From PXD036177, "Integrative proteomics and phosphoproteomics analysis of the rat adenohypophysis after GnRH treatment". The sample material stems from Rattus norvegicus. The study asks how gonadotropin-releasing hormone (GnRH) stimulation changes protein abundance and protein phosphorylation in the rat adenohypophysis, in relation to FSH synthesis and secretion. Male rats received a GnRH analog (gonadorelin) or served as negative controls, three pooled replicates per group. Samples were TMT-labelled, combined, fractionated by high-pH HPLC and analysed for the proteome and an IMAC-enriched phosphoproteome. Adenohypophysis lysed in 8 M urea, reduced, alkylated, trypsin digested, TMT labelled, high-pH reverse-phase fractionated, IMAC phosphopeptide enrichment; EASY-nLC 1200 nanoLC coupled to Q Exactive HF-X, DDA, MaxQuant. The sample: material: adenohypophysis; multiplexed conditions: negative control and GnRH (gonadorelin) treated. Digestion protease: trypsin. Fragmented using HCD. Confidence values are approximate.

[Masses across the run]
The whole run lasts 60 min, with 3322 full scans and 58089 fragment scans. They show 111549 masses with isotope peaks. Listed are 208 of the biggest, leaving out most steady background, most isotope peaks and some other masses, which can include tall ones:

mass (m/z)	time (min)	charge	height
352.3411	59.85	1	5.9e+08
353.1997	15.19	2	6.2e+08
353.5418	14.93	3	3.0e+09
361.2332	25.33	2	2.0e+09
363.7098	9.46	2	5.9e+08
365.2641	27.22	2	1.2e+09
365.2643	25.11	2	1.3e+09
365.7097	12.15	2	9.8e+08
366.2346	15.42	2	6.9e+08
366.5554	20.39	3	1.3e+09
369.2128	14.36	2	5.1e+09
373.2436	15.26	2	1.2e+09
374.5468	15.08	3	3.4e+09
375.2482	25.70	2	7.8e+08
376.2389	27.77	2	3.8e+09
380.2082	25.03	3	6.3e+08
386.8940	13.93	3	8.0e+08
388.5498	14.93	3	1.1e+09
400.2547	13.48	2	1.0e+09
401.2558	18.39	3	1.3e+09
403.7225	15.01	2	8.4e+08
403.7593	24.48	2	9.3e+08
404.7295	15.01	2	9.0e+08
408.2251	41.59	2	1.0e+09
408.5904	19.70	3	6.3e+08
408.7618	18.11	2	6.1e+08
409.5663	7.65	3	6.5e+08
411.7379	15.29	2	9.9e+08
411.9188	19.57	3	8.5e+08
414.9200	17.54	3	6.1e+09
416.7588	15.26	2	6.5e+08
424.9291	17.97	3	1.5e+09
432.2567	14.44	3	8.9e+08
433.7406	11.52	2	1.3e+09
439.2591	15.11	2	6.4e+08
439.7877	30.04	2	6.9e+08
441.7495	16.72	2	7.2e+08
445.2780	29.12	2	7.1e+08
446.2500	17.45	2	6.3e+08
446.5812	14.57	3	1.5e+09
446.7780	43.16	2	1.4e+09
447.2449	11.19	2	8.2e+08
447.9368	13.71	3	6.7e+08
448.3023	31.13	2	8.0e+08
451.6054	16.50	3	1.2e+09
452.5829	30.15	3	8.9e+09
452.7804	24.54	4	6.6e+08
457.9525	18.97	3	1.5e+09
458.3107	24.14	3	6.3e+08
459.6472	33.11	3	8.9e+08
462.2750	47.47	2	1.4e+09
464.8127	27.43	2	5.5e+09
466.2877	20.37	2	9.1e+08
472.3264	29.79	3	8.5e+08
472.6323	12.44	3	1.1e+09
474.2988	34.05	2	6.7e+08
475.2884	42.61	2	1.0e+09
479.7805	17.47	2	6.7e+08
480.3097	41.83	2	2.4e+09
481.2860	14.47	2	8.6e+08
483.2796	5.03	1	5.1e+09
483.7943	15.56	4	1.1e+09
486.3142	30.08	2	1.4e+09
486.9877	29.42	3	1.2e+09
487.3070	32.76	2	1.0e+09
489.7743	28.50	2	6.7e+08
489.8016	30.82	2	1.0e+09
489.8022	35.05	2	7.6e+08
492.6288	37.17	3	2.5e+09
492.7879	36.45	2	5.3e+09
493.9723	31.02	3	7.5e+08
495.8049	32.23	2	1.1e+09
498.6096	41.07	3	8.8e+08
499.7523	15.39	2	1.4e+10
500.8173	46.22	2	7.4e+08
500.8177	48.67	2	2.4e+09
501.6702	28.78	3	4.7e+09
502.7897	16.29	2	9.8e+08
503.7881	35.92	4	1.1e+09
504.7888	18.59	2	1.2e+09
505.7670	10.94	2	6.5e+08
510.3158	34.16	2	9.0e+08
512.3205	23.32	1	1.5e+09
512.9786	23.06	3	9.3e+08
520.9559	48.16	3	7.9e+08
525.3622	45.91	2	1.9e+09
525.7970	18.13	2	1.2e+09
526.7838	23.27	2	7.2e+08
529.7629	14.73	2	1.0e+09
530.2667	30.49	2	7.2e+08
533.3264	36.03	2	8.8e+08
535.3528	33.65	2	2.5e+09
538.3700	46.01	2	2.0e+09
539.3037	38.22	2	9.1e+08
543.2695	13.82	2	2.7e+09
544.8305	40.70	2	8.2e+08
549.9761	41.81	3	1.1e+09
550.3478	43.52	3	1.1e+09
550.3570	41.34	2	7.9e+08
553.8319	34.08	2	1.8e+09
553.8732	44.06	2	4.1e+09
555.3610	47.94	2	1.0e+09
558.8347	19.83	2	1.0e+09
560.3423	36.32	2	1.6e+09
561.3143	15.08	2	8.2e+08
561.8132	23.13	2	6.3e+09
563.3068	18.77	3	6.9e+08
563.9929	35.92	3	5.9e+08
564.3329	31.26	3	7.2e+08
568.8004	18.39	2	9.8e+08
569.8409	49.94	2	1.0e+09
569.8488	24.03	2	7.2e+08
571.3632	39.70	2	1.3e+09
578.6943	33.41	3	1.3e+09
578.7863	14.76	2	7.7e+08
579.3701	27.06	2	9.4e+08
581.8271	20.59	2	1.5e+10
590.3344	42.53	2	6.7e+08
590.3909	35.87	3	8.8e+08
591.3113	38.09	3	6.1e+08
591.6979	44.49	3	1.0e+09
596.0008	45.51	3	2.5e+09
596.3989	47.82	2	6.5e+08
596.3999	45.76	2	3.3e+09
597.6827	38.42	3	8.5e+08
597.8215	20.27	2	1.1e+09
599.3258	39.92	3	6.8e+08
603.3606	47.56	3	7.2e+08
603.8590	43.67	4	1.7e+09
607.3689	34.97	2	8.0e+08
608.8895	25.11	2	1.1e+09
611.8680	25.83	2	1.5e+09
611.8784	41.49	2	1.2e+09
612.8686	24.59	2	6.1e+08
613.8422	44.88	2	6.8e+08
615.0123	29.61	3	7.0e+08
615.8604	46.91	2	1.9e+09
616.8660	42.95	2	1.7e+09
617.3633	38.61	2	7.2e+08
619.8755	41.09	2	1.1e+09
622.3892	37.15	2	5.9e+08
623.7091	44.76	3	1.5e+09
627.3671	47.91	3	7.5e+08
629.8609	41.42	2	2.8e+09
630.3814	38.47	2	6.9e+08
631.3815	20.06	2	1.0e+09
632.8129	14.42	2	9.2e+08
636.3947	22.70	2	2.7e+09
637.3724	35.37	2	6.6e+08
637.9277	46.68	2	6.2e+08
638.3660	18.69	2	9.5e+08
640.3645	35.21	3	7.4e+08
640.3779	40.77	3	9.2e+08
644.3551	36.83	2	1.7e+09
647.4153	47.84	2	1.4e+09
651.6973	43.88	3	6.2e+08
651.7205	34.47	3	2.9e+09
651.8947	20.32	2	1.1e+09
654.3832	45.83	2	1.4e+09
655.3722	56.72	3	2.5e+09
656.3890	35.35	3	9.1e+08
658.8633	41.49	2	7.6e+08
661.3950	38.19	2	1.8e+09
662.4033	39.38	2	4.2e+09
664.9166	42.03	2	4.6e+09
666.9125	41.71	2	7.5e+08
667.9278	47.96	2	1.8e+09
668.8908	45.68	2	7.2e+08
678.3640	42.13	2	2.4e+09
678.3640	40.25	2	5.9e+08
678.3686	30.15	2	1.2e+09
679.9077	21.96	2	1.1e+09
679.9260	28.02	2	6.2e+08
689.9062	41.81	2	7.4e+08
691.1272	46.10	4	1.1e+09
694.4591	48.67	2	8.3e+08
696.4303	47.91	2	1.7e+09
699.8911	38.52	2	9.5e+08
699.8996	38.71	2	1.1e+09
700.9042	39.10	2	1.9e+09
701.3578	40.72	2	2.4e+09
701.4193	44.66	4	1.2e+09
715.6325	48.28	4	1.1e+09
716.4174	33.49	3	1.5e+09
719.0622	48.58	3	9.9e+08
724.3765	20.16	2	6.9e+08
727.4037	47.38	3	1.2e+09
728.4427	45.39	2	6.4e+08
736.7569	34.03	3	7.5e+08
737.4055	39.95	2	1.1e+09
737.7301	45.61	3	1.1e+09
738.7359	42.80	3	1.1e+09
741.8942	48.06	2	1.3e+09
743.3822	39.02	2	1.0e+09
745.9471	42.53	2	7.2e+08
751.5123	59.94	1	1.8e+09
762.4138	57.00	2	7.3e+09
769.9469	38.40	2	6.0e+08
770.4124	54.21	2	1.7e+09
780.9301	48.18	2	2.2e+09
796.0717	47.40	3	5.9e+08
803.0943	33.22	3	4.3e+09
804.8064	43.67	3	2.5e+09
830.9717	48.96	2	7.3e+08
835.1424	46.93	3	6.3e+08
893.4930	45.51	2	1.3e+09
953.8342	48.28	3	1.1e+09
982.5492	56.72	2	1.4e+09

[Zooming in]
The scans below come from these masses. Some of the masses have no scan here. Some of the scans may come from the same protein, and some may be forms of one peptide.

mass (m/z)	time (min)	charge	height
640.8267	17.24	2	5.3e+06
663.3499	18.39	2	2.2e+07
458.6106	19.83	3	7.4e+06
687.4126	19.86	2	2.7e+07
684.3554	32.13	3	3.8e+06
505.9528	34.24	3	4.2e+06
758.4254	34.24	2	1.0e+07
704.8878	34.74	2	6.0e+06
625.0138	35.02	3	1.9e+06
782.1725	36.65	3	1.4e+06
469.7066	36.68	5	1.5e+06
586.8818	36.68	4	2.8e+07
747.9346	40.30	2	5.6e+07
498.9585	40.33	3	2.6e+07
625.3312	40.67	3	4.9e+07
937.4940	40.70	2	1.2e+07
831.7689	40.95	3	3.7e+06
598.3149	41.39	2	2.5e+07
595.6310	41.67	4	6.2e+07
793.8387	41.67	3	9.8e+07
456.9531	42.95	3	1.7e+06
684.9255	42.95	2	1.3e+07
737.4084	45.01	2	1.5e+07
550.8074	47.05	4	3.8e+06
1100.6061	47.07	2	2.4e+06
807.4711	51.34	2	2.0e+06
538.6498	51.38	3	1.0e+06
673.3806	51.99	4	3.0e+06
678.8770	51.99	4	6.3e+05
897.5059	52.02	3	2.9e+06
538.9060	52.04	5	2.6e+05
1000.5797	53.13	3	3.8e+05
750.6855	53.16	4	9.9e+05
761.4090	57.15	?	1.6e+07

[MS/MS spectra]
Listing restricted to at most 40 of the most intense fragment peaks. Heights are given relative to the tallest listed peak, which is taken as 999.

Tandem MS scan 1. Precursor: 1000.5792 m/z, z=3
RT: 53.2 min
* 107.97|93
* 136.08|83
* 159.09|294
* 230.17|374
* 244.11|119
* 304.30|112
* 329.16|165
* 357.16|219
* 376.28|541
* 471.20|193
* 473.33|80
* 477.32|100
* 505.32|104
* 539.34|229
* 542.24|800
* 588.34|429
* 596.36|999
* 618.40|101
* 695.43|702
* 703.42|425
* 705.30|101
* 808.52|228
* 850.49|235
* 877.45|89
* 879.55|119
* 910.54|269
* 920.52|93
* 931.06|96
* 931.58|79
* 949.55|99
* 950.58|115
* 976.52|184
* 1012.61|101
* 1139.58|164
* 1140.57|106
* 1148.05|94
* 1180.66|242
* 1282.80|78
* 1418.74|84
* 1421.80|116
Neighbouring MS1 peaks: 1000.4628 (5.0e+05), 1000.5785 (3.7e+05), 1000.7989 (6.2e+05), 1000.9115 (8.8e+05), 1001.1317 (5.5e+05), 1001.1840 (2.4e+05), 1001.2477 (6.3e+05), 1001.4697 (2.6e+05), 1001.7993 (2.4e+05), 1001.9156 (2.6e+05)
Peak assignments: 376.28 (y1), 1180.66 (y9), 931.06 (y13^2), 1012.61 (y14^2), 877.45 (b5), 976.52 (b6), 1139.58 (b7), 910.54 (b11^2), 136.08 (imm Y), 230.17 (cleaved tag)
Suggested sequence: [TMT6plex]-FLEEEVYPLLK[TMT6plex]PYGSVMAVK[TMT6plex] [90%]
Source protein: Adenylosuccinate lyase (Adsl, A6HSY1)

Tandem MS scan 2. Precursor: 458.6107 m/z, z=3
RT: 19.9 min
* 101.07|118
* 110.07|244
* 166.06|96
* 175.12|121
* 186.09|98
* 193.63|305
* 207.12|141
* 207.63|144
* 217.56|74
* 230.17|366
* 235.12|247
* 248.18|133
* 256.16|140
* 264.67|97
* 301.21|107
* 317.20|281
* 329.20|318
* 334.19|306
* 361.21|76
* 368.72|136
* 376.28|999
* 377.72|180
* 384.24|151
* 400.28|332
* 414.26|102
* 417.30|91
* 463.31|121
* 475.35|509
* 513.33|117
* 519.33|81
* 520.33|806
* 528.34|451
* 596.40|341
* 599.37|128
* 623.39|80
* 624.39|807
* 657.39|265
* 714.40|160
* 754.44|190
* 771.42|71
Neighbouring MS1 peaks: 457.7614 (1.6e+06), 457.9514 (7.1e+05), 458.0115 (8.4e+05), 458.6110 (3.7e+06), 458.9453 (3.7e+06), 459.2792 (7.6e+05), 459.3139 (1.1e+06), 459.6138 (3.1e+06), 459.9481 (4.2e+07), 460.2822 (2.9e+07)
Peak assignments: 376.28 (y1), 475.35 (y2), 301.21 (b1), 400.28 (b2), 528.34 (b3), 599.37 (b4), 714.40 (b5), 771.42 (b6), 101.07 (imm Q), 230.17 (cleaved tag)
Suggested sequence: [TMT6plex]-AVQADGQVK[TMT6plex] [99%]
Source protein: Programmed cell death 6-interacting protein (Pdcd6ip, Q9QZA2)

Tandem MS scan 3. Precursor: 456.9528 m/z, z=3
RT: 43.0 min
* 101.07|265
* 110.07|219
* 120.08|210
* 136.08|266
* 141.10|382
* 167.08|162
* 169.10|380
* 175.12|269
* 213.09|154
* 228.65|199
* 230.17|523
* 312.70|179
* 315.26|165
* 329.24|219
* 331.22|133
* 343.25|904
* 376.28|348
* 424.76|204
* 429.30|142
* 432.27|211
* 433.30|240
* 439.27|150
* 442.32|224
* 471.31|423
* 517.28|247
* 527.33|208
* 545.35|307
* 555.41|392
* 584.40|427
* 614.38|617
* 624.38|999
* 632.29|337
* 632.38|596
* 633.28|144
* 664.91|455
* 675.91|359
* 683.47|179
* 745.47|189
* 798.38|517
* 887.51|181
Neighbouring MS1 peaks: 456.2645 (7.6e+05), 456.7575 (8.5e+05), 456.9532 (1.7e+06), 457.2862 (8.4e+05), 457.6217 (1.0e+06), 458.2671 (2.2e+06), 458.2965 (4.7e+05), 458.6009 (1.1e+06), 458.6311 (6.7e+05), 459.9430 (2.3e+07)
Peak assignments: 175.12 (y1), 228.65 (y4^2), 527.33 (y5), 624.38 (y6), 312.70 (y6^2), 331.22 (b1), 432.27 (b2), 545.35 (b3), 632.38 (b4), 745.47 (b5), 439.27 (y4-17), 614.38 (b4-18), 230.17 (cleaved tag)
Suggested sequence: [TMT6plex]-TTLSLPAPAIR [99%]
Source protein: Phospholipid phosphatase 3 (Plpp3, P97544)

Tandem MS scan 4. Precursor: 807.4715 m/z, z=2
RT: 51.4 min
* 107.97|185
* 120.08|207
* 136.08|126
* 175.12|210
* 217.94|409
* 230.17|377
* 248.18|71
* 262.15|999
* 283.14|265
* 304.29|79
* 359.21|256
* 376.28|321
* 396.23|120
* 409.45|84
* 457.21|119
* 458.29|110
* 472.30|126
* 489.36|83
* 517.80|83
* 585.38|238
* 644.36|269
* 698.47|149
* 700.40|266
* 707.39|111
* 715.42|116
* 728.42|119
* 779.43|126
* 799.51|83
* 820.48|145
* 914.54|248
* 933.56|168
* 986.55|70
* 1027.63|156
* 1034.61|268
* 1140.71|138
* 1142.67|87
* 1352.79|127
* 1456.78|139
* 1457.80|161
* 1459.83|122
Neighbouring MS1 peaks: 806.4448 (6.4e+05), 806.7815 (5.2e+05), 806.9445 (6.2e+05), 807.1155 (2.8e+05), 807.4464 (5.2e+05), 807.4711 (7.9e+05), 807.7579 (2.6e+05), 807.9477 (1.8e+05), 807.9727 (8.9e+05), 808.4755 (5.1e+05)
Peak assignments: 175.12 (y1), 262.15 (y2), 700.40 (y6), 359.21 (b1), 472.30 (b2), 585.38 (b3), 698.47 (b4), 799.51 (b5), 914.54 (b6), 1027.63 (b7), 1140.71 (b8), 1352.79 (b10), 457.21 (y4-17), 230.17 (cleaved tag)
Suggested sequence: [TMT6plex]-ELLITDLLPDSR [99%]
Source protein: CCAAT/enhancer-binding protein zeta (Cebpz, D3ZNU1)

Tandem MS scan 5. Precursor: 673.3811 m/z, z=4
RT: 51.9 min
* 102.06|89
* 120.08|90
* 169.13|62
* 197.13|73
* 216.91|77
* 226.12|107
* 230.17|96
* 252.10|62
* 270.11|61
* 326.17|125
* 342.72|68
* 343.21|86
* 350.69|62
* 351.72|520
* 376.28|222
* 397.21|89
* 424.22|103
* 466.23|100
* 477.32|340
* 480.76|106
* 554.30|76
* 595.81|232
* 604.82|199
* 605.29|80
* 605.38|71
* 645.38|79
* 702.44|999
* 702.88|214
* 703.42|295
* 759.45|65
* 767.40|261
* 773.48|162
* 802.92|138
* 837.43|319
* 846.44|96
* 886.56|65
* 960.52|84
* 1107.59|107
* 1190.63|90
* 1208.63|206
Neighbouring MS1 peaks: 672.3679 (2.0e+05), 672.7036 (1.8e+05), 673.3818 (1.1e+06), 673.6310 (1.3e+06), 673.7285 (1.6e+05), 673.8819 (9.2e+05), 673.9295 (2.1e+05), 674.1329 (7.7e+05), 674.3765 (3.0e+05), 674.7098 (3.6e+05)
Peak assignments: 376.28 (y1), 477.32 (y2), 605.38 (y3), 702.44 (y4), 351.72 (y4^2), 773.48 (y5), 886.56 (y6), 350.69 (b4^2), 424.22 (b5^2), 960.52 (b6), 480.76 (b6^2), 1107.59 (b7), 554.30 (b7^2), 1208.63 (b8), 604.82 (b8^2), 702.88 (b10^2), 767.40 (b11^2), 802.92 (b12^2), 846.44 (b13^2), 342.72 (y4-18^2), 343.21 (y4-17^2), 1190.63 (b8-18), 595.81 (b8-18^2), 837.43 (b13-18^2), 169.13 (int(PV-28)), 197.13 (int(PV)), 226.12 (int(PQ)), 326.17 (int(PVE)), 397.21 (int(PVEA)), 102.06 (imm E), 120.08 (imm F), 230.17 (cleaved tag)
Suggested sequence: [TMT6plex]-FAHDFLFTPVEASLLAPQTK[TMT6plex] [99%]
Source protein: Arsenite methyltransferase (As3mt, Q8VHT6)

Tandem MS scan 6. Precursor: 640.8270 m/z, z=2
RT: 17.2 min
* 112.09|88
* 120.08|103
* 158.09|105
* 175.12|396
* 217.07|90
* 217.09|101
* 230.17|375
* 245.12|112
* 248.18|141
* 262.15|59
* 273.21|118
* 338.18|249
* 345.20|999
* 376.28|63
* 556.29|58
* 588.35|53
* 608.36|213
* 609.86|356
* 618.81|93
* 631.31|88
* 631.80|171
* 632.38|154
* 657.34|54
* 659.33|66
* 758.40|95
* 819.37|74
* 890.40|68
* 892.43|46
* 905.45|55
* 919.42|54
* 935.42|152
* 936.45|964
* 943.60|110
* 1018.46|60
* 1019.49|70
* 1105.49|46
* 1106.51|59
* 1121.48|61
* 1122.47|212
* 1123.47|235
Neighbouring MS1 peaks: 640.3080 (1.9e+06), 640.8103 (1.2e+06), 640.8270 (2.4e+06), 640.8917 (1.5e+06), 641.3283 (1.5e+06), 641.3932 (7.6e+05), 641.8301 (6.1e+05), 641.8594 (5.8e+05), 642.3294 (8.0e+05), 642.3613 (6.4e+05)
Peak assignments: 175.12 (y1), 262.15 (y2), 936.45 (y8), 345.20 (b1), 556.29 (b3), 657.34 (b4), 758.40 (b5), 905.45 (b6), 1019.49 (b7), 158.09 (y1-17), 245.12 (y2-17), 919.42 (y8-17), 112.09 (imm R-17), 120.08 (imm F), 230.17 (cleaved tag)
Suggested sequence: [TMT6plex]-DPNTTFNSR [99%]
Source protein: 1-phosphatidylinositol 4,5-bisphosphate phosphodiesterase delta-1 (Plcd1, P10688)
Apparently also in the isolation window: [TMT6plex]-DWQC[Carbamidomethyl]AQSR (2+), giving 659.33 (b3), 819.37 (b4), 890.40 (b5), 935.42 (y7), 1018.46 (b6), 1105.49 (b7)

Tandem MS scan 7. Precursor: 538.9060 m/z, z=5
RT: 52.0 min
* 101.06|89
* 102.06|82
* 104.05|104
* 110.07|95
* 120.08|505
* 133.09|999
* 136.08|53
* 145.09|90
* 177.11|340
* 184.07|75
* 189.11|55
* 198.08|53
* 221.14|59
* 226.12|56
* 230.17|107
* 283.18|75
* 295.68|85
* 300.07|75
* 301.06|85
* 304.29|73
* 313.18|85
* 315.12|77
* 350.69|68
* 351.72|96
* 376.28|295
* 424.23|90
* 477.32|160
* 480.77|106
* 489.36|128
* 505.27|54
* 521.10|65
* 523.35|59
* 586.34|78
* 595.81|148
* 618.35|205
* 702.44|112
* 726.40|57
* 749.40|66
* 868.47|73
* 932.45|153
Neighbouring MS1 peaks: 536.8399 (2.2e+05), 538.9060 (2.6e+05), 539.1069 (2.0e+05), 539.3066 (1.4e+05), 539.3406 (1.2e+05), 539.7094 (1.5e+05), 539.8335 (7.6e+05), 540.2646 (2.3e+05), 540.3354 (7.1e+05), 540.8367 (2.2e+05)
Same neutral mass as scan 5, in a different charge state and at about the same time. The peaks in common include that scan's b4^2, b5^2, b6^2, y1, y2, y4 and y4^2.
Peak assignments: 376.28 (y1), 477.32 (y2), 702.44 (y4), 351.72 (y4^2), 350.69 (b4^2), 424.23 (b5^2), 480.77 (b6^2), 595.81 (b8-18^2), 102.06 (imm E), 110.07 (imm H), 120.08 (imm F), 230.17 (cleaved tag)
Suggested sequence: [TMT6plex]-FAHDFLFTPVEASLLAPQTK[TMT6plex] [90%]
Source protein: Arsenite methyltransferase (As3mt, Q8VHT6)

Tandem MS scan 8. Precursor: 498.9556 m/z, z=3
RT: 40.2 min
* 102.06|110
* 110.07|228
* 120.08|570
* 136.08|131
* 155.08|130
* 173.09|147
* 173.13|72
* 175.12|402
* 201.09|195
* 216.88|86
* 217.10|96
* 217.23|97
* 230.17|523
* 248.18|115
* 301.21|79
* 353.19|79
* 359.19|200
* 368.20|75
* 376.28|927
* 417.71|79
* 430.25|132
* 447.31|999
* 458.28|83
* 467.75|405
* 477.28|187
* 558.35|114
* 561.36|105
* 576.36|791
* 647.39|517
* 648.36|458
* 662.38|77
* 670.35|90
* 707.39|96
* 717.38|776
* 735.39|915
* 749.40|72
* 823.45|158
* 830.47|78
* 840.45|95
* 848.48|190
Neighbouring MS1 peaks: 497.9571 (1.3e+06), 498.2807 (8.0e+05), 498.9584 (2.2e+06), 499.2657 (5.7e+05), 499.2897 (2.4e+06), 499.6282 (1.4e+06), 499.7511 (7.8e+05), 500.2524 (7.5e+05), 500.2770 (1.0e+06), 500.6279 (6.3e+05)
Peak assignments: 376.28 (y1), 447.31 (y2), 576.36 (y3), 647.39 (y4), 430.25 (b2), 648.36 (b4), 735.39 (b5), 848.48 (b6), 558.35 (y3-18), 717.38 (b5-18), 830.47 (b6-18), 707.39 (a5), 173.09 (int(AE-28)), 201.09 (int(AE)), 102.06 (imm E), 120.08 (imm F), 230.17 (cleaved tag)
Suggested sequence: [TMT6plex]-EAAFSLAEAK[TMT6plex] [90%]
Source protein: V-type proton ATPase subunit D (Atp6v1d, A0A8I6A161)

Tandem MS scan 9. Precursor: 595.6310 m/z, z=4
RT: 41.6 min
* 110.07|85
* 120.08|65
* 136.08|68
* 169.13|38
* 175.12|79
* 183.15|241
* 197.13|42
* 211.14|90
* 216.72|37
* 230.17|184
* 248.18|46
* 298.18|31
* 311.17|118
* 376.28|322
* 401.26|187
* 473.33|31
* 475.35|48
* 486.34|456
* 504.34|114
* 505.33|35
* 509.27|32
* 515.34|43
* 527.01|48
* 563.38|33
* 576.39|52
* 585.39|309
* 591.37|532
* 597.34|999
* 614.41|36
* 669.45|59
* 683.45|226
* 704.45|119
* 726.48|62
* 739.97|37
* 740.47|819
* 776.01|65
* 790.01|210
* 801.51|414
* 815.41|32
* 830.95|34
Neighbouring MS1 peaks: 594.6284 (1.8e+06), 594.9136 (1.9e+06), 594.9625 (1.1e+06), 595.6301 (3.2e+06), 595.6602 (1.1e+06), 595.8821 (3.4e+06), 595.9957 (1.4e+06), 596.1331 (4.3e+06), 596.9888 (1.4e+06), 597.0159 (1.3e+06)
Peak assignments: 376.28 (y1), 504.34 (y2), 591.37 (y3), 704.45 (y4), 801.51 (y5), 401.26 (y5^2), 515.34 (b3), 614.41 (b4), 486.34 (b5^2), 585.39 (b7^2), 683.45 (b9^2), 740.47 (b10^2), 790.01 (b11^2), 576.39 (b7-18^2), 169.13 (int(PV-28)), 183.15 (int(PI-28)), 197.13 (int(PV)), 211.14 (int(PI)), 298.18 (int(TPV)), 311.17 (int(PVN)), 509.27 (int(PTPVN)), 230.17 (cleaved tag)
Suggested sequence: [TMT6plex]-ATLVK[TMT6plex]PTPVNVPISQK[TMT6plex] [99%]
Source protein: Programmed cell death 6-interacting protein (Pdcd6ip, Q9QZA2)

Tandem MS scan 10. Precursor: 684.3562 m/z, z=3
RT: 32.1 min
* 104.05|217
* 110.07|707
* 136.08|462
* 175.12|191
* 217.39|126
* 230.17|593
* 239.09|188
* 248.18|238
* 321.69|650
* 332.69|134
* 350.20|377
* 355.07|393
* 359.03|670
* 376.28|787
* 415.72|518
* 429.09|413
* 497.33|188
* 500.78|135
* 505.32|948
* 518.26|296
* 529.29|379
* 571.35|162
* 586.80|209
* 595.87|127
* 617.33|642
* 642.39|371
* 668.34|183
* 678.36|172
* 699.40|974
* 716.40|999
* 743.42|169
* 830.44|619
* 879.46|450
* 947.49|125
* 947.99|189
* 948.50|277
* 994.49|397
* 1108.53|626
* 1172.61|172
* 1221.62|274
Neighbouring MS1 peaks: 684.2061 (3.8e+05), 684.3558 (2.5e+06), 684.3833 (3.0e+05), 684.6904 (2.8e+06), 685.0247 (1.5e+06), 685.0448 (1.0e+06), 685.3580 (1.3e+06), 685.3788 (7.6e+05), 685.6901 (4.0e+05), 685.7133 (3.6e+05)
Peak assignments: 376.28 (y1), 505.32 (y2), 321.69 (y3^2), 699.40 (y4), 350.20 (y4^2), 830.44 (y5), 415.72 (y5^2), 500.78 (y7^2), 529.29 (y8^2), 586.80 (y9^2), 668.34 (y10^2), 518.26 (b2), 617.33 (b3), 716.40 (b4), 879.46 (b5), 994.49 (b6), 1108.53 (b8), 1221.62 (b9), 678.36 (precursor-18^3), 104.05 (imm M), 110.07 (imm H), 136.08 (imm Y), 230.17 (cleaved tag)
Suggested sequence: [TMT6plex]-C[Carbamidomethyl]QVVYN[Deamidated]GGIMGHEK[TMT6plex] [99%]
Source protein: Arsenite methyltransferase (As3mt, Q8VHT6)

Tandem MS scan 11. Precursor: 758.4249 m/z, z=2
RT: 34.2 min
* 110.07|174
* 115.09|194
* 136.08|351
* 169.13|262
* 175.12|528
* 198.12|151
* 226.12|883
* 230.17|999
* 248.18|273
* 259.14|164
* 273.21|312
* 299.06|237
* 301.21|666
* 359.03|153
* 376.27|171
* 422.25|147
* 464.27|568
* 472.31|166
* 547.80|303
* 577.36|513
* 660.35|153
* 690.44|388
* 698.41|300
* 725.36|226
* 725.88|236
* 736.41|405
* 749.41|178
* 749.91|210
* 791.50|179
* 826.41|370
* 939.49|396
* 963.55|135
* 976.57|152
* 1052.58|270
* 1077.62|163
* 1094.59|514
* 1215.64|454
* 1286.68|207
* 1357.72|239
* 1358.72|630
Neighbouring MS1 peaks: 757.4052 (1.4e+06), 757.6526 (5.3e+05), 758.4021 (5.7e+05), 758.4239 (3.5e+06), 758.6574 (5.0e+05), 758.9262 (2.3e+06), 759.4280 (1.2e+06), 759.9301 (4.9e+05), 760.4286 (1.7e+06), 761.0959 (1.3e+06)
Peak assignments: 175.12 (y1), 725.36 (y6), 826.41 (y7), 939.49 (y8), 1052.58 (y9), 1215.64 (y10), 301.21 (b1), 464.27 (b2), 577.36 (b3), 690.44 (b4), 791.50 (b5), 976.57 (b7), 1077.62 (b8), 259.14 (y2-17), 273.21 (a1), 749.41 (precursor-18^2), 749.91 (precursor-17^2), 136.08 (imm Y), 230.17 (cleaved tag)
Suggested sequence: [TMT6plex]-AYIITGQTYTR [99%]
Source protein: Adenylosuccinate lyase (Adsl, A6HSY1)

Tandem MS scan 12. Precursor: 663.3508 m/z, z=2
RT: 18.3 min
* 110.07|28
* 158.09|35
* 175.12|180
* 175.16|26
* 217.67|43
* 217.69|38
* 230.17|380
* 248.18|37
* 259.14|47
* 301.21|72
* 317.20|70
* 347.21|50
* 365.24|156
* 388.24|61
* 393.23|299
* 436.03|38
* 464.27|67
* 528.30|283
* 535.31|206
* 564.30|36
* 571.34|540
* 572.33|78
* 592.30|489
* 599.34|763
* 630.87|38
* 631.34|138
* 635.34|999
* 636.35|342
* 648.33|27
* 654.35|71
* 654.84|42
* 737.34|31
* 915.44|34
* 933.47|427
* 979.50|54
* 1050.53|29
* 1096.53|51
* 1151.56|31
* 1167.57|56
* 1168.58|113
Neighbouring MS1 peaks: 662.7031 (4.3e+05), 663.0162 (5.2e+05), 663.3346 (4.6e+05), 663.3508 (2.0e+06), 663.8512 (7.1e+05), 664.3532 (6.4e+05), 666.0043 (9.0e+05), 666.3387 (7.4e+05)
Peak assignments: 175.12 (y1), 347.21 (y3), 737.34 (y7), 933.47 (y9), 393.23 (b1), 979.50 (b7), 1050.53 (b8), 158.09 (y1-17), 259.14 (y2-17), 915.44 (y9-18), 571.34 (b3-18), 365.24 (a1), 654.35 (precursor-18^2), 654.84 (precursor-17^2), 230.17 (cleaved tag)
Suggested sequence: [TMT6plex]-YPVSSSEATR [99%]
Source protein: Solute carrier family 25 member 3 (Tmpo, A0A8I6AFR4)

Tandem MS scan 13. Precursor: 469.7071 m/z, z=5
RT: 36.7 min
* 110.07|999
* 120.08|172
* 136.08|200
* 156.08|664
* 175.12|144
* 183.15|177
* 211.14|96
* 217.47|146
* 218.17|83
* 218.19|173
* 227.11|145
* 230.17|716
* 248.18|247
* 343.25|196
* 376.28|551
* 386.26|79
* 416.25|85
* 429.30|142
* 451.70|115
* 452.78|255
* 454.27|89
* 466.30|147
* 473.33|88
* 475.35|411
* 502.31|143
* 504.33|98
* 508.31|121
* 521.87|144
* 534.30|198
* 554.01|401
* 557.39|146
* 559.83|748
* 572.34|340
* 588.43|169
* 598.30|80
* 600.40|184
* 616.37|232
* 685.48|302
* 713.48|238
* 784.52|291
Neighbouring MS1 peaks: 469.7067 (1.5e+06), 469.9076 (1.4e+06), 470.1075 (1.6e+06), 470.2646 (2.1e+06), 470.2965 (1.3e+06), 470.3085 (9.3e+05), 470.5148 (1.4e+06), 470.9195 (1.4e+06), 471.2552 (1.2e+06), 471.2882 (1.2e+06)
Peak assignments: 376.28 (y1), 475.35 (y2), 588.43 (y3), 685.48 (y4), 343.25 (y4^2), 521.87 (y5^2), 557.39 (y6^2), 452.78 (b4^2), 502.31 (b5^2), 559.83 (b6^2), 616.37 (b7^2), 554.01 (b9^3), 466.30 (precursor-17^5), 230.17 (cleaved tag)
Suggested sequence: [TMT6plex]-K[TMT6plex]TSEVDLAK[TMT6plex]PLVK[TMT6plex] [99%]
Source protein: Programmed cell death 6-interacting protein (Pdcd6ip, Q9QZA2)

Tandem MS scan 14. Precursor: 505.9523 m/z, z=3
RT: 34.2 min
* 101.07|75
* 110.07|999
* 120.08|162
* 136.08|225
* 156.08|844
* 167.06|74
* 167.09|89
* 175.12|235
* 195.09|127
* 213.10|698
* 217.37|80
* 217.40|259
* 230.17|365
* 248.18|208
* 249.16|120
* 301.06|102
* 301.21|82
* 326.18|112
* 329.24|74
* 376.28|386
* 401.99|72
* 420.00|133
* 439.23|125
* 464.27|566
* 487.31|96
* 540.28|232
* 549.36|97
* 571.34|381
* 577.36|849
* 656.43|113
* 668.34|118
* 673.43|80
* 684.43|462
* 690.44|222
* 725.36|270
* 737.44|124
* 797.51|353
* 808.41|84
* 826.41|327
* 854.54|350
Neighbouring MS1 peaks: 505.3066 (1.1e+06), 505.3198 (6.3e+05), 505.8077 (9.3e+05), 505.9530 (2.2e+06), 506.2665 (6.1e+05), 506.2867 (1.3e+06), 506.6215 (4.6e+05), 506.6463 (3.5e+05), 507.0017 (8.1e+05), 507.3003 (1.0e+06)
The same neutral mass as scan 11, in a different charge state and at about the same time. Shared peaks include that scan's b1, b2, b3, b4, y1, y6 and y7.
Peak assignments: 175.12 (y1), 439.23 (y3), 540.28 (y4), 668.34 (y5), 725.36 (y6), 826.41 (y7), 301.21 (b1), 464.27 (b2), 577.36 (b3), 690.44 (b4), 808.41 (y7-18), 549.36 (a3), 101.07 (imm Q), 136.08 (imm Y), 230.17 (cleaved tag)
Suggested sequence: [TMT6plex]-AYIITGQTYTR [99%]
Source protein: Adenylosuccinate lyase (Adsl, A6HSY1)

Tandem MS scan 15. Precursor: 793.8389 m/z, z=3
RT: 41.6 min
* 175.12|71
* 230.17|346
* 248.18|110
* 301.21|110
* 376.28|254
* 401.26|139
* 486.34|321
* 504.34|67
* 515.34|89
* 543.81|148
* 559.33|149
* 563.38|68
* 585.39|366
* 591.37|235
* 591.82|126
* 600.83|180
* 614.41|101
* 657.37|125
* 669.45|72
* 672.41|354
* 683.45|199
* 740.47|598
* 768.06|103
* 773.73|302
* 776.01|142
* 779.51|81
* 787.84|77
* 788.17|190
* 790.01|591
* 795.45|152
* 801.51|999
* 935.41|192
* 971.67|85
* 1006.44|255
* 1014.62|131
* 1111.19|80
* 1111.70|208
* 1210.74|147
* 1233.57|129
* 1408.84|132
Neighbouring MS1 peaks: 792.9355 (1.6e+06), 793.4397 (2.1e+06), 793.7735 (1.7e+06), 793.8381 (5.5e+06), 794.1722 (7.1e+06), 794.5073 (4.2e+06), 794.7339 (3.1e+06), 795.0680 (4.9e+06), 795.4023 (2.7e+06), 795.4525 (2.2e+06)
Same neutral mass as scan 9, in a different charge state and at about the same time. Recurring here: that scan's b9^2, b10^2, b11^2, y1, y2, y3, y5 and y5^2.
Peak assignments: 376.28 (y1), 504.34 (y2), 591.37 (y3), 801.51 (y5), 401.26 (y5^2), 1014.62 (y7), 1210.74 (y9), 1408.84 (y11), 301.21 (b1), 515.34 (b3), 614.41 (b4), 971.67 (b5), 486.34 (b5^2), 585.39 (b7^2), 683.45 (b9^2), 740.47 (b10^2), 790.01 (b11^2), 787.84 (precursor-18^3), 788.17 (precursor-17^3), 230.17 (cleaved tag)
Suggested sequence: [TMT6plex]-ATLVK[TMT6plex]PTPVNVPISQK[TMT6plex] [99%]
Source protein: Programmed cell death 6-interacting protein (Pdcd6ip, Q9QZA2)

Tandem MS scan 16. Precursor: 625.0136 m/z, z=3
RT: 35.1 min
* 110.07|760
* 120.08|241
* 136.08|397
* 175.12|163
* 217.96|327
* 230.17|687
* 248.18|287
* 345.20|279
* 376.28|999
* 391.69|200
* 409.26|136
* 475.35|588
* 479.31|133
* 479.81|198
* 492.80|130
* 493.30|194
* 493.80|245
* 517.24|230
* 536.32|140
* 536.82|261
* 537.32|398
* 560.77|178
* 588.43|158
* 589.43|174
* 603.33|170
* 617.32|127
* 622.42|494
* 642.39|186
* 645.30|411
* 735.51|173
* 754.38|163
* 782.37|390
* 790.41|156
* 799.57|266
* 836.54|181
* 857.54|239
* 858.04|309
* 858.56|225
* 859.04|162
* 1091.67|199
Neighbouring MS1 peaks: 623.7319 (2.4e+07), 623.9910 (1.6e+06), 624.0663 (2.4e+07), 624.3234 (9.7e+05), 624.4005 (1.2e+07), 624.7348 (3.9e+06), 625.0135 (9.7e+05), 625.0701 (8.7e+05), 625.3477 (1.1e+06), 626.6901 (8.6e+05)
Peak assignments: 376.28 (y1), 475.35 (y2), 622.42 (y3), 836.54 (y5), 1091.67 (y8), 345.20 (b1), 517.24 (b3), 645.30 (b4), 782.37 (b5), 391.69 (b5^2), 560.77 (b9-18^2), 110.07 (imm H), 120.08 (imm F), 230.17 (cleaved tag)
Suggested sequence: [TMT6plex]-N[Deamidated]GDQHPSATLFVK[TMT6plex] [99%]
Source protein: 1-phosphatidylinositol 4,5-bisphosphate phosphodiesterase delta-1 (Plcd1, P10688)

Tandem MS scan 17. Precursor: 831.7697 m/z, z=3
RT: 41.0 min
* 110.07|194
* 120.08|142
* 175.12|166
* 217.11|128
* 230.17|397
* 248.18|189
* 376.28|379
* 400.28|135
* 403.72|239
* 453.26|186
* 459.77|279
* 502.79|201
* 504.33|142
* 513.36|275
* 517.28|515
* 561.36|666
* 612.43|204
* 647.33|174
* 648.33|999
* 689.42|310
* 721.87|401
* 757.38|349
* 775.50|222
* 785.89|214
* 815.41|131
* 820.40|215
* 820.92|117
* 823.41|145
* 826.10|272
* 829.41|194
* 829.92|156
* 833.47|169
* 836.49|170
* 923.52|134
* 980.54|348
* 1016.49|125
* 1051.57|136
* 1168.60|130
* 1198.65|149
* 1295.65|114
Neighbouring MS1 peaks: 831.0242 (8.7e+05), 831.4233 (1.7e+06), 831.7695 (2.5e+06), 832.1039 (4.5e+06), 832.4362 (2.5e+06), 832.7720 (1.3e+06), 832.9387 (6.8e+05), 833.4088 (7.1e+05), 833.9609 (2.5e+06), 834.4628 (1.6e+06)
Peak assignments: 376.28 (y1), 504.33 (y2), 561.36 (y3), 689.42 (y4), 836.49 (y5), 923.52 (y6), 980.54 (y7), 1051.57 (y8), 1198.65 (y9), 459.77 (b4^2), 517.28 (b5^2), 1295.65 (b7), 648.33 (b7^2), 721.87 (b8^2), 757.38 (b9^2), 785.89 (b10^2), 829.41 (b11^2), 453.26 (y6-18^2), 820.40 (b11-18^2), 826.10 (precursor-17^3), 120.08 (imm F), 230.17 (cleaved tag)
Suggested sequence: [TMT6plex]-K[TMT6plex]SEDDFDFAGSFQGQK[TMT6plex] [99%]
Source protein: CCAAT/enhancer-binding protein zeta (Cebpz, D3ZNU1)

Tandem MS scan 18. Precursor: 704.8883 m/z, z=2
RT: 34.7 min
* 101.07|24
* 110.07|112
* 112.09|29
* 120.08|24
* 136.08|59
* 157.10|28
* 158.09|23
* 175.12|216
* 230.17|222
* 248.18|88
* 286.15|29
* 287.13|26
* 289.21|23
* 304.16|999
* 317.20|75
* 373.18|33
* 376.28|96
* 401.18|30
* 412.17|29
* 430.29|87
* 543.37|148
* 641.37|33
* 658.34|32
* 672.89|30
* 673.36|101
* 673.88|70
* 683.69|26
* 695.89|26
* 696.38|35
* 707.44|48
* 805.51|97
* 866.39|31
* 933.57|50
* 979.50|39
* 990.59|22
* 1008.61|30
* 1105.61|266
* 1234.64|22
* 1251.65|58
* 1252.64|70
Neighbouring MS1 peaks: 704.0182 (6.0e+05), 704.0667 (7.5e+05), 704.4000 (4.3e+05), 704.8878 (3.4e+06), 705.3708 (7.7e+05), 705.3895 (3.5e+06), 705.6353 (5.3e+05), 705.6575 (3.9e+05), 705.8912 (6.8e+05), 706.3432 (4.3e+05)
Peak assignments: no assignments
Suggested sequence: not identified

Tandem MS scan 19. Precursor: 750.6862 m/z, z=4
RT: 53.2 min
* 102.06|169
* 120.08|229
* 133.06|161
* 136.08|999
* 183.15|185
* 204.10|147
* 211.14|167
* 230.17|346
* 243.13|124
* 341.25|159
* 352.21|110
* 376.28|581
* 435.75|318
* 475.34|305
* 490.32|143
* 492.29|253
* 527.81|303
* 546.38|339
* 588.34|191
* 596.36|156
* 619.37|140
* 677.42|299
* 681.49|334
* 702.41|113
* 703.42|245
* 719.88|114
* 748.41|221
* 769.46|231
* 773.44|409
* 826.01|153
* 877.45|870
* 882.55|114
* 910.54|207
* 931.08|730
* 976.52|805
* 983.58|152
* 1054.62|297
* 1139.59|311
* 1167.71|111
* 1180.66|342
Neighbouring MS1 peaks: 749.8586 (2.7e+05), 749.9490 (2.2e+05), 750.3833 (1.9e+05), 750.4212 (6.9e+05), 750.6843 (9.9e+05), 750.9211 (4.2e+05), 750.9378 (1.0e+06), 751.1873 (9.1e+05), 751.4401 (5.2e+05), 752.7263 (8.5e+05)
The same neutral mass as scan 1, in a different charge state and at about the same time. Recurring here: that scan's b5, b6, b7, b11^2, y1, y9 and y13^2.
Peak assignments: 376.28 (y1), 475.34 (y2), 546.38 (y3), 677.42 (y4), 1180.66 (y9), 769.46 (y10^2), 826.01 (y11^2), 882.55 (y12^2), 931.08 (y13^2), 490.32 (b2), 619.37 (b3), 748.41 (b4), 877.45 (b5), 976.52 (b6), 1139.59 (b7), 910.54 (b11^2), 183.15 (int(PL-28)), 211.14 (int(PL)), 243.13 (int(LE)), 681.49 (int(PLLK[TMT6plex])), 102.06 (imm E), 120.08 (imm F), 136.08 (imm Y), 230.17 (cleaved tag)
Suggested sequence: [TMT6plex]-FLEEEVYPLLK[TMT6plex]PYGSVMAVK[TMT6plex] [99%]
Source protein: Adenylosuccinate lyase (Adsl, A6HSY1)

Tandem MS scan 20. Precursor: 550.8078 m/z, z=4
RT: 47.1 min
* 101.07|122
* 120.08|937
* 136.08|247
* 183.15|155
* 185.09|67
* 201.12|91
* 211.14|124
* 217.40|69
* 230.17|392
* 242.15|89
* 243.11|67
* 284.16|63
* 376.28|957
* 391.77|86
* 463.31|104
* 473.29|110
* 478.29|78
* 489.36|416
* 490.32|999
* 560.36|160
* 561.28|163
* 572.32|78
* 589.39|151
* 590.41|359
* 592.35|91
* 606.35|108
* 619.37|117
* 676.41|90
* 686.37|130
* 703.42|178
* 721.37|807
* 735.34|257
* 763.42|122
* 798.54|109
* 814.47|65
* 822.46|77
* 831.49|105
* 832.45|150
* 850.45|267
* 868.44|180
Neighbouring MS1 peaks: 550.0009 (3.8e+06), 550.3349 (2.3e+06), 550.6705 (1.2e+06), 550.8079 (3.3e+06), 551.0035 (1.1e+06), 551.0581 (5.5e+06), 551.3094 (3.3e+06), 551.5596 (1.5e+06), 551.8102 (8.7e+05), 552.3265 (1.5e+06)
Peak assignments: 376.28 (y1), 490.32 (y2), 589.39 (y3), 703.42 (y4), 831.49 (y5), 478.29 (b2), 606.35 (b4), 721.37 (b5), 868.44 (b6), 473.29 (y2-17), 814.47 (y5-17), 201.12 (int(TV)), 242.15 (int(IQ)), 243.11 (int(QN)), 101.07 (imm Q), 120.08 (imm F), 230.17 (cleaved tag)
Suggested sequence: [TMT6plex]-FTAGDFSTTVIQNVNK[TMT6plex] [99%]
Source protein: V-type proton ATPase subunit D (Atp6v1d, A0A8I6A161)

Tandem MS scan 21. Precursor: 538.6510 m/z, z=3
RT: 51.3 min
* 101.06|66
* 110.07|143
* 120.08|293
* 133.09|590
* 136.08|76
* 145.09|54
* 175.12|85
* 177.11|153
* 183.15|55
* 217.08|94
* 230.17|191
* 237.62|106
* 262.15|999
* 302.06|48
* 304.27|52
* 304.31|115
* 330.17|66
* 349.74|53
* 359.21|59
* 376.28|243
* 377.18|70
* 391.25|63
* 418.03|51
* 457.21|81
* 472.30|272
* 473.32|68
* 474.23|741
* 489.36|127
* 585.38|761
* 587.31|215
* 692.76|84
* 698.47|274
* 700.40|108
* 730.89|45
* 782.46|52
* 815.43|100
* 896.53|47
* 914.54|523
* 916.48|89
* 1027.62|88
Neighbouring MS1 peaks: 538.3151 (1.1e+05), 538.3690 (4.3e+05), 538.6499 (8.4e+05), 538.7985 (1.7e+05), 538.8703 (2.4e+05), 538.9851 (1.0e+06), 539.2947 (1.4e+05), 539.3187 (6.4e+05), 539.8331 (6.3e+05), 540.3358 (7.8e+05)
The same neutral mass as scan 4, in a different charge state and at about the same time. Shared peaks include scan 4's b2, b3, b4, b6, b7, y1, y2 and y6.
Peak assignments: 175.12 (y1), 262.15 (y2), 377.18 (y3), 474.23 (y4), 237.62 (y4^2), 587.31 (y5), 700.40 (y6), 815.43 (y7), 916.48 (y8), 359.21 (b1), 472.30 (b2), 585.38 (b3), 698.47 (b4), 914.54 (b6), 1027.62 (b7), 457.21 (y4-17), 896.53 (b6-18), 217.08 (int(TD)), 330.17 (int(ITD)), 230.17 (cleaved tag)
Suggested sequence: [TMT6plex]-ELLITDLLPDSR [99%]
Source protein: CCAAT/enhancer-binding protein zeta (Cebpz, D3ZNU1)

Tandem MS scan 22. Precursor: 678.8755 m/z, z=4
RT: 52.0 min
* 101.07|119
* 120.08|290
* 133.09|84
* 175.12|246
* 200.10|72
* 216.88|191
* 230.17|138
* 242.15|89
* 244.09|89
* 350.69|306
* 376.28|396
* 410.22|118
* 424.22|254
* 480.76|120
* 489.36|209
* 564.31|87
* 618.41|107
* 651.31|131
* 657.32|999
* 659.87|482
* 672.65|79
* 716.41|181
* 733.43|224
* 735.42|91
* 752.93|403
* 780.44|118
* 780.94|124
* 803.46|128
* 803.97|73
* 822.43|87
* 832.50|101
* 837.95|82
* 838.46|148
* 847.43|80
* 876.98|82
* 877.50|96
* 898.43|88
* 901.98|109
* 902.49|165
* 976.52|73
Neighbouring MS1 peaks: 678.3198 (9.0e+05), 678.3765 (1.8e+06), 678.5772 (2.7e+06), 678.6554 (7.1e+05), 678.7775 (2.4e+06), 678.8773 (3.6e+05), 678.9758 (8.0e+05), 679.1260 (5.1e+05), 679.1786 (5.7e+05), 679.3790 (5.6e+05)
Peak assignments: 376.28 (y1), 752.93 (y12^2), 803.46 (y13^2), 876.98 (y14^2), 350.69 (b4^2), 847.43 (b5), 424.22 (b5^2), 480.76 (b6^2), 101.07 (imm Q), 120.08 (imm F), 230.17 (cleaved tag)
Suggested sequence: [TMT6plex]-FAHDFLFTPVEASLLAPQTK[TMT6plex], carrying a sodium ion in place of a proton (+21.982 Da) at an undetermined site [40%]
Source protein: Arsenite methyltransferase (As3mt, Q8VHT6), if the peptide is right

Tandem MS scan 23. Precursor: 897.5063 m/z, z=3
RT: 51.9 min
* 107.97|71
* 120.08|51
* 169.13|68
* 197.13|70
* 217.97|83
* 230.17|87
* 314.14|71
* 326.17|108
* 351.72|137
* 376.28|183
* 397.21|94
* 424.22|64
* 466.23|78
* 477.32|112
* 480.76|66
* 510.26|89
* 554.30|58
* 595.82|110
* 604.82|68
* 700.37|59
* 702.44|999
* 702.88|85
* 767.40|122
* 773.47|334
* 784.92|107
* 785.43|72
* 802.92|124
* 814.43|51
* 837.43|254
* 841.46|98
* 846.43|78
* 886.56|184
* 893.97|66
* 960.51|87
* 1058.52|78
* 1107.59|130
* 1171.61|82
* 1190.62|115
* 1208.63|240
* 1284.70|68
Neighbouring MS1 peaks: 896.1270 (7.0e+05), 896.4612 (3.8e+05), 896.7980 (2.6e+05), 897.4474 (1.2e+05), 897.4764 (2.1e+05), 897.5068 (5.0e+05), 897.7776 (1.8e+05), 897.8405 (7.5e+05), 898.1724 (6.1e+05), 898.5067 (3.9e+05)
The same neutral mass as scan 5, in a different charge state and at about the same time. Recurring here: that scan's b12^2, b13^2, y1, y2, y4, y4^2, y5 and y6.
Peak assignments: 376.28 (y1), 477.32 (y2), 702.44 (y4), 351.72 (y4^2), 773.47 (y5), 886.56 (y6), 700.37 (b4), 424.22 (b5^2), 960.51 (b6), 480.76 (b6^2), 1107.59 (b7), 554.30 (b7^2), 1208.63 (b8), 604.82 (b8^2), 702.88 (b10^2), 767.40 (b11^2), 802.92 (b12^2), 846.43 (b13^2), 1190.62 (b8-18), 595.82 (b8-18^2), 837.43 (b13-18^2), 893.97 (b14-18^2), 169.13 (int(PV-28)), 197.13 (int(PV)), 326.17 (int(PVE)), 397.21 (int(PVEA)), 120.08 (imm F), 230.17 (cleaved tag)
Suggested sequence: [TMT6plex]-FAHDFLFTPVEASLLAPQTK[TMT6plex] [99%]
Source protein: Arsenite methyltransferase (As3mt, Q8VHT6)

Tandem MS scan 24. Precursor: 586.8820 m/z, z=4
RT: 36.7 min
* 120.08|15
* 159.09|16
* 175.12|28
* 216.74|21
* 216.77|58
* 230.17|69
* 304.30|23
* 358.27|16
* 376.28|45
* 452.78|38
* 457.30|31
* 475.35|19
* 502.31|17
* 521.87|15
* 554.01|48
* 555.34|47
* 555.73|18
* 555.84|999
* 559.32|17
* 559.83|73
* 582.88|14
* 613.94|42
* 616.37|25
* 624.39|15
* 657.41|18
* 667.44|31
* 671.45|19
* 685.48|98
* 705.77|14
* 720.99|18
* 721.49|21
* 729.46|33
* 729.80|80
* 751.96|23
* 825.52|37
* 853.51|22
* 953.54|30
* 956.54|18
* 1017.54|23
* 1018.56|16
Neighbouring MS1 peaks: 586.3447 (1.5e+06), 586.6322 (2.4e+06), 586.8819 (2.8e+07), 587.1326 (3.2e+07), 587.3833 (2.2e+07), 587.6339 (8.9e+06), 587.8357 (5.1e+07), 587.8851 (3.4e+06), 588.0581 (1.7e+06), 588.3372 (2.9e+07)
Same neutral mass as scan 13, at another charge and at about the same time. Recurring here: that scan's b5^2, b6^2, b7^2, b9^3, y1, y2, y4 and y5^2.
Peak assignments: 376.28 (y1), 475.35 (y2), 685.48 (y4), 521.87 (y5^2), 613.94 (y7^2), 671.45 (y8^2), 720.99 (y9^2), 452.78 (b4^2), 502.31 (b5^2), 559.83 (b6^2), 616.37 (b7^2), 554.01 (b9^3), 358.27 (y1-18), 657.41 (int(DLAK[TMT6plex])), 230.17 (cleaved tag), 721.49 (y9^2 M+1)
Suggested sequence: [TMT6plex]-K[TMT6plex]TSEVDLAK[TMT6plex]PLVK[TMT6plex] [99%]
Source protein: Programmed cell death 6-interacting protein (Pdcd6ip, Q9QZA2)

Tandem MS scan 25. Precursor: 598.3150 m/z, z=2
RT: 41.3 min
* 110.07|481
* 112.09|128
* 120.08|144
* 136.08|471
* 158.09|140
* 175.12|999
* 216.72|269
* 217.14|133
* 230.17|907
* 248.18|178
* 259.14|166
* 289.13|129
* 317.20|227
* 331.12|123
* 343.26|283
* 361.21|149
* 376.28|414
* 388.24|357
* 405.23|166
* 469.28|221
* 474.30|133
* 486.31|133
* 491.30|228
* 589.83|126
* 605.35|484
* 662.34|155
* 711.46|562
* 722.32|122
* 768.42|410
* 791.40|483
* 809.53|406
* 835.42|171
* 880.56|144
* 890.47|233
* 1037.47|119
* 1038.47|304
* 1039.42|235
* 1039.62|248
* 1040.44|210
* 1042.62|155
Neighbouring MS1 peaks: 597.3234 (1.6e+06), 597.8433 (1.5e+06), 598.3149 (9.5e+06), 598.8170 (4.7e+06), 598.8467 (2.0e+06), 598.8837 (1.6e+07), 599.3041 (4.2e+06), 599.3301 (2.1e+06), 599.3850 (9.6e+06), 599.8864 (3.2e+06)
Peak assignments: 175.12 (y1), 405.23 (y3), 722.32 (y6), 835.42 (y7), 361.21 (b1), 474.30 (b2), 605.35 (b3), 791.40 (b5), 890.47 (b6), 158.09 (y1-17), 289.13 (y2-17), 112.09 (imm R-17), 230.17 (cleaved tag)
Suggested sequence: [TMT6plex]-MLMGEVMR [99%]
Source protein: V-type proton ATPase subunit D (Atp6v1d, A0A8I6A161)

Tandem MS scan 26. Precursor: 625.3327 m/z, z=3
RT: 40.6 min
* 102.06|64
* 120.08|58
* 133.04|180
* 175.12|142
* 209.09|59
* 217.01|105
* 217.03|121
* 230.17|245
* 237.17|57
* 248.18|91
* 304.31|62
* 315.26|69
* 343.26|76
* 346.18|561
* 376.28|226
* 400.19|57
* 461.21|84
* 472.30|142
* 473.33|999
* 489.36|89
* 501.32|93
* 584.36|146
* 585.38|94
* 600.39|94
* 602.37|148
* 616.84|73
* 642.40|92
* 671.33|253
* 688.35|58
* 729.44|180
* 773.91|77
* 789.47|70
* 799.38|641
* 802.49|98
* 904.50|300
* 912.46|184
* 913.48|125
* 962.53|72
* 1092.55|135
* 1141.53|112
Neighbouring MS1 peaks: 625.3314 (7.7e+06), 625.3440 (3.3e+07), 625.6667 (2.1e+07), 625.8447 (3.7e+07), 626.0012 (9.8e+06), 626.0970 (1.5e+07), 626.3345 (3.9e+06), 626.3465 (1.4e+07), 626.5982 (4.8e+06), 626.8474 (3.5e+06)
Peak assignments: 376.28 (y1), 473.33 (y2), 237.17 (y2^2), 602.37 (y3), 802.49 (y5), 962.53 (y6), 671.33 (b3), 799.38 (b4), 912.46 (b5), 584.36 (y3-18), 1141.53 (b7-18), 102.06 (imm E), 133.04 (imm C(cam)), 230.17 (cleaved tag)
Suggested sequence: [TMT6plex]-YYDQIC[Carbamidomethyl]SIEPK[TMT6plex] [99%]
Source protein: Programmed cell death 6-interacting protein (Pdcd6ip, Q9QZA2)

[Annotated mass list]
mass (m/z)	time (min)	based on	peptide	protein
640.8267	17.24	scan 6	[TMT6plex]-DPNTTFNSR	Plcd1
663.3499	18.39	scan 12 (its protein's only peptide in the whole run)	[TMT6plex]-YPVSSSEATR	Tmpo (rests on one peptide)
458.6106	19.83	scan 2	[TMT6plex]-AVQADGQVK[TMT6plex]	Pdcd6ip
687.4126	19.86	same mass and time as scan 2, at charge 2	[TMT6plex]-AVQADGQVK[TMT6plex]	Pdcd6ip
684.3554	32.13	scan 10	[TMT6plex]-C[Carbamidomethyl]QVVYN[Deamidated]GGIMGHEK[TMT6plex]	As3mt
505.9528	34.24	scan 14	[TMT6plex]-AYIITGQTYTR	Adsl
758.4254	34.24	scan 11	[TMT6plex]-AYIITGQTYTR	Adsl
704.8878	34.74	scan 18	unknown	-
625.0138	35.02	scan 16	[TMT6plex]-N[Deamidated]GDQHPSATLFVK[TMT6plex]	Plcd1
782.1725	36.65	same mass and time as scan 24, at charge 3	[TMT6plex]-K[TMT6plex]TSEVDLAK[TMT6plex]PLVK[TMT6plex]	Pdcd6ip
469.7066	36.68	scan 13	[TMT6plex]-K[TMT6plex]TSEVDLAK[TMT6plex]PLVK[TMT6plex]	Pdcd6ip
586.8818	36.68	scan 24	[TMT6plex]-K[TMT6plex]TSEVDLAK[TMT6plex]PLVK[TMT6plex]	Pdcd6ip
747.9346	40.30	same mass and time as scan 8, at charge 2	[TMT6plex]-EAAFSLAEAK[TMT6plex]	Atp6v1d
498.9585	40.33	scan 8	[TMT6plex]-EAAFSLAEAK[TMT6plex]	Atp6v1d
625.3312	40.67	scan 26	[TMT6plex]-YYDQIC[Carbamidomethyl]SIEPK[TMT6plex]	Pdcd6ip
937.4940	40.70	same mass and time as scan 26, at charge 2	[TMT6plex]-YYDQIC[Carbamidomethyl]SIEPK[TMT6plex]	Pdcd6ip
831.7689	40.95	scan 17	[TMT6plex]-K[TMT6plex]SEDDFDFAGSFQGQK[TMT6plex]	Cebpz
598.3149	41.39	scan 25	[TMT6plex]-MLMGEVMR	Atp6v1d
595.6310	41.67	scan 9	[TMT6plex]-ATLVK[TMT6plex]PTPVNVPISQK[TMT6plex]	Pdcd6ip
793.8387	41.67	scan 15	[TMT6plex]-ATLVK[TMT6plex]PTPVNVPISQK[TMT6plex]	Pdcd6ip
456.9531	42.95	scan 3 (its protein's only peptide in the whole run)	[TMT6plex]-TTLSLPAPAIR	Plpp3 (rests on one peptide)
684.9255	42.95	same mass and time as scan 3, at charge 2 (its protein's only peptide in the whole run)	[TMT6plex]-TTLSLPAPAIR	Plpp3 (rests on one peptide)
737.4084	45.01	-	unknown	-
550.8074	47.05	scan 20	[TMT6plex]-FTAGDFSTTVIQNVNK[TMT6plex]	Atp6v1d
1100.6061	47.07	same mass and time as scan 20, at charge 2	[TMT6plex]-FTAGDFSTTVIQNVNK[TMT6plex]	Atp6v1d
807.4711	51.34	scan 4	[TMT6plex]-ELLITDLLPDSR	Cebpz
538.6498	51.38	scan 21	[TMT6plex]-ELLITDLLPDSR	Cebpz
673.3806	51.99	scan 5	[TMT6plex]-FAHDFLFTPVEASLLAPQTK[TMT6plex]	As3mt
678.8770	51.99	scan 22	[TMT6plex]-FAHDFLFTPVEASLLAPQTK[TMT6plex] + a sodium ion in place of a proton (+21.982 Da) (site open) (only a guess)	As3mt, if the peptide is right
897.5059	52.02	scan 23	[TMT6plex]-FAHDFLFTPVEASLLAPQTK[TMT6plex]	As3mt
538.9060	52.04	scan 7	[TMT6plex]-FAHDFLFTPVEASLLAPQTK[TMT6plex]	As3mt
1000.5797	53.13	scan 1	[TMT6plex]-FLEEEVYPLLK[TMT6plex]PYGSVMAVK[TMT6plex]	Adsl
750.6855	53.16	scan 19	[TMT6plex]-FLEEEVYPLLK[TMT6plex]PYGSVMAVK[TMT6plex]	Adsl
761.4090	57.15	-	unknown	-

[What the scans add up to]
- Scans 1, 11, 14 and 19: 2 peptides of Adenylosuccinate lyase (Adsl, A6HSY1). These scans cover residues 235-245 and 460-479 of its 484 residues.
- Scans 2, 9, 13, 15, 24 and 26: 4 peptides of Programmed cell death 6-interacting protein (Pdcd6ip, Q9QZA2). These scans cover residues 11-23, 71-81, 340-355 and 507-515 of its 873 residues.
- Scans 4, 17 and 21: 2 peptides of CCAAT/enhancer-binding protein zeta (Cebpz, D3ZNU1). These scans cover residues 285-296 and 942-957 of its 1045 residues.
- Scans 5, 7, 10 and 23: 2 peptides of Arsenite methyltransferase (As3mt, Q8VHT6). These scans cover residues 271-284 and 315-334 of its 369 residues. Scan 22 may belong here too.
- Scans 6 and 16: 2 peptides of 1-phosphatidylinositol 4,5-bisphosphate phosphodiesterase delta-1 (Plcd1, P10688). These scans cover residues 610-618 and 739-751 of its 756 residues.
- Scans 8, 20 and 25: 3 peptides of V-type proton ATPase subunit D (Atp6v1d, A0A8I6A161). These scans cover residues 56-89 of its 247 residues.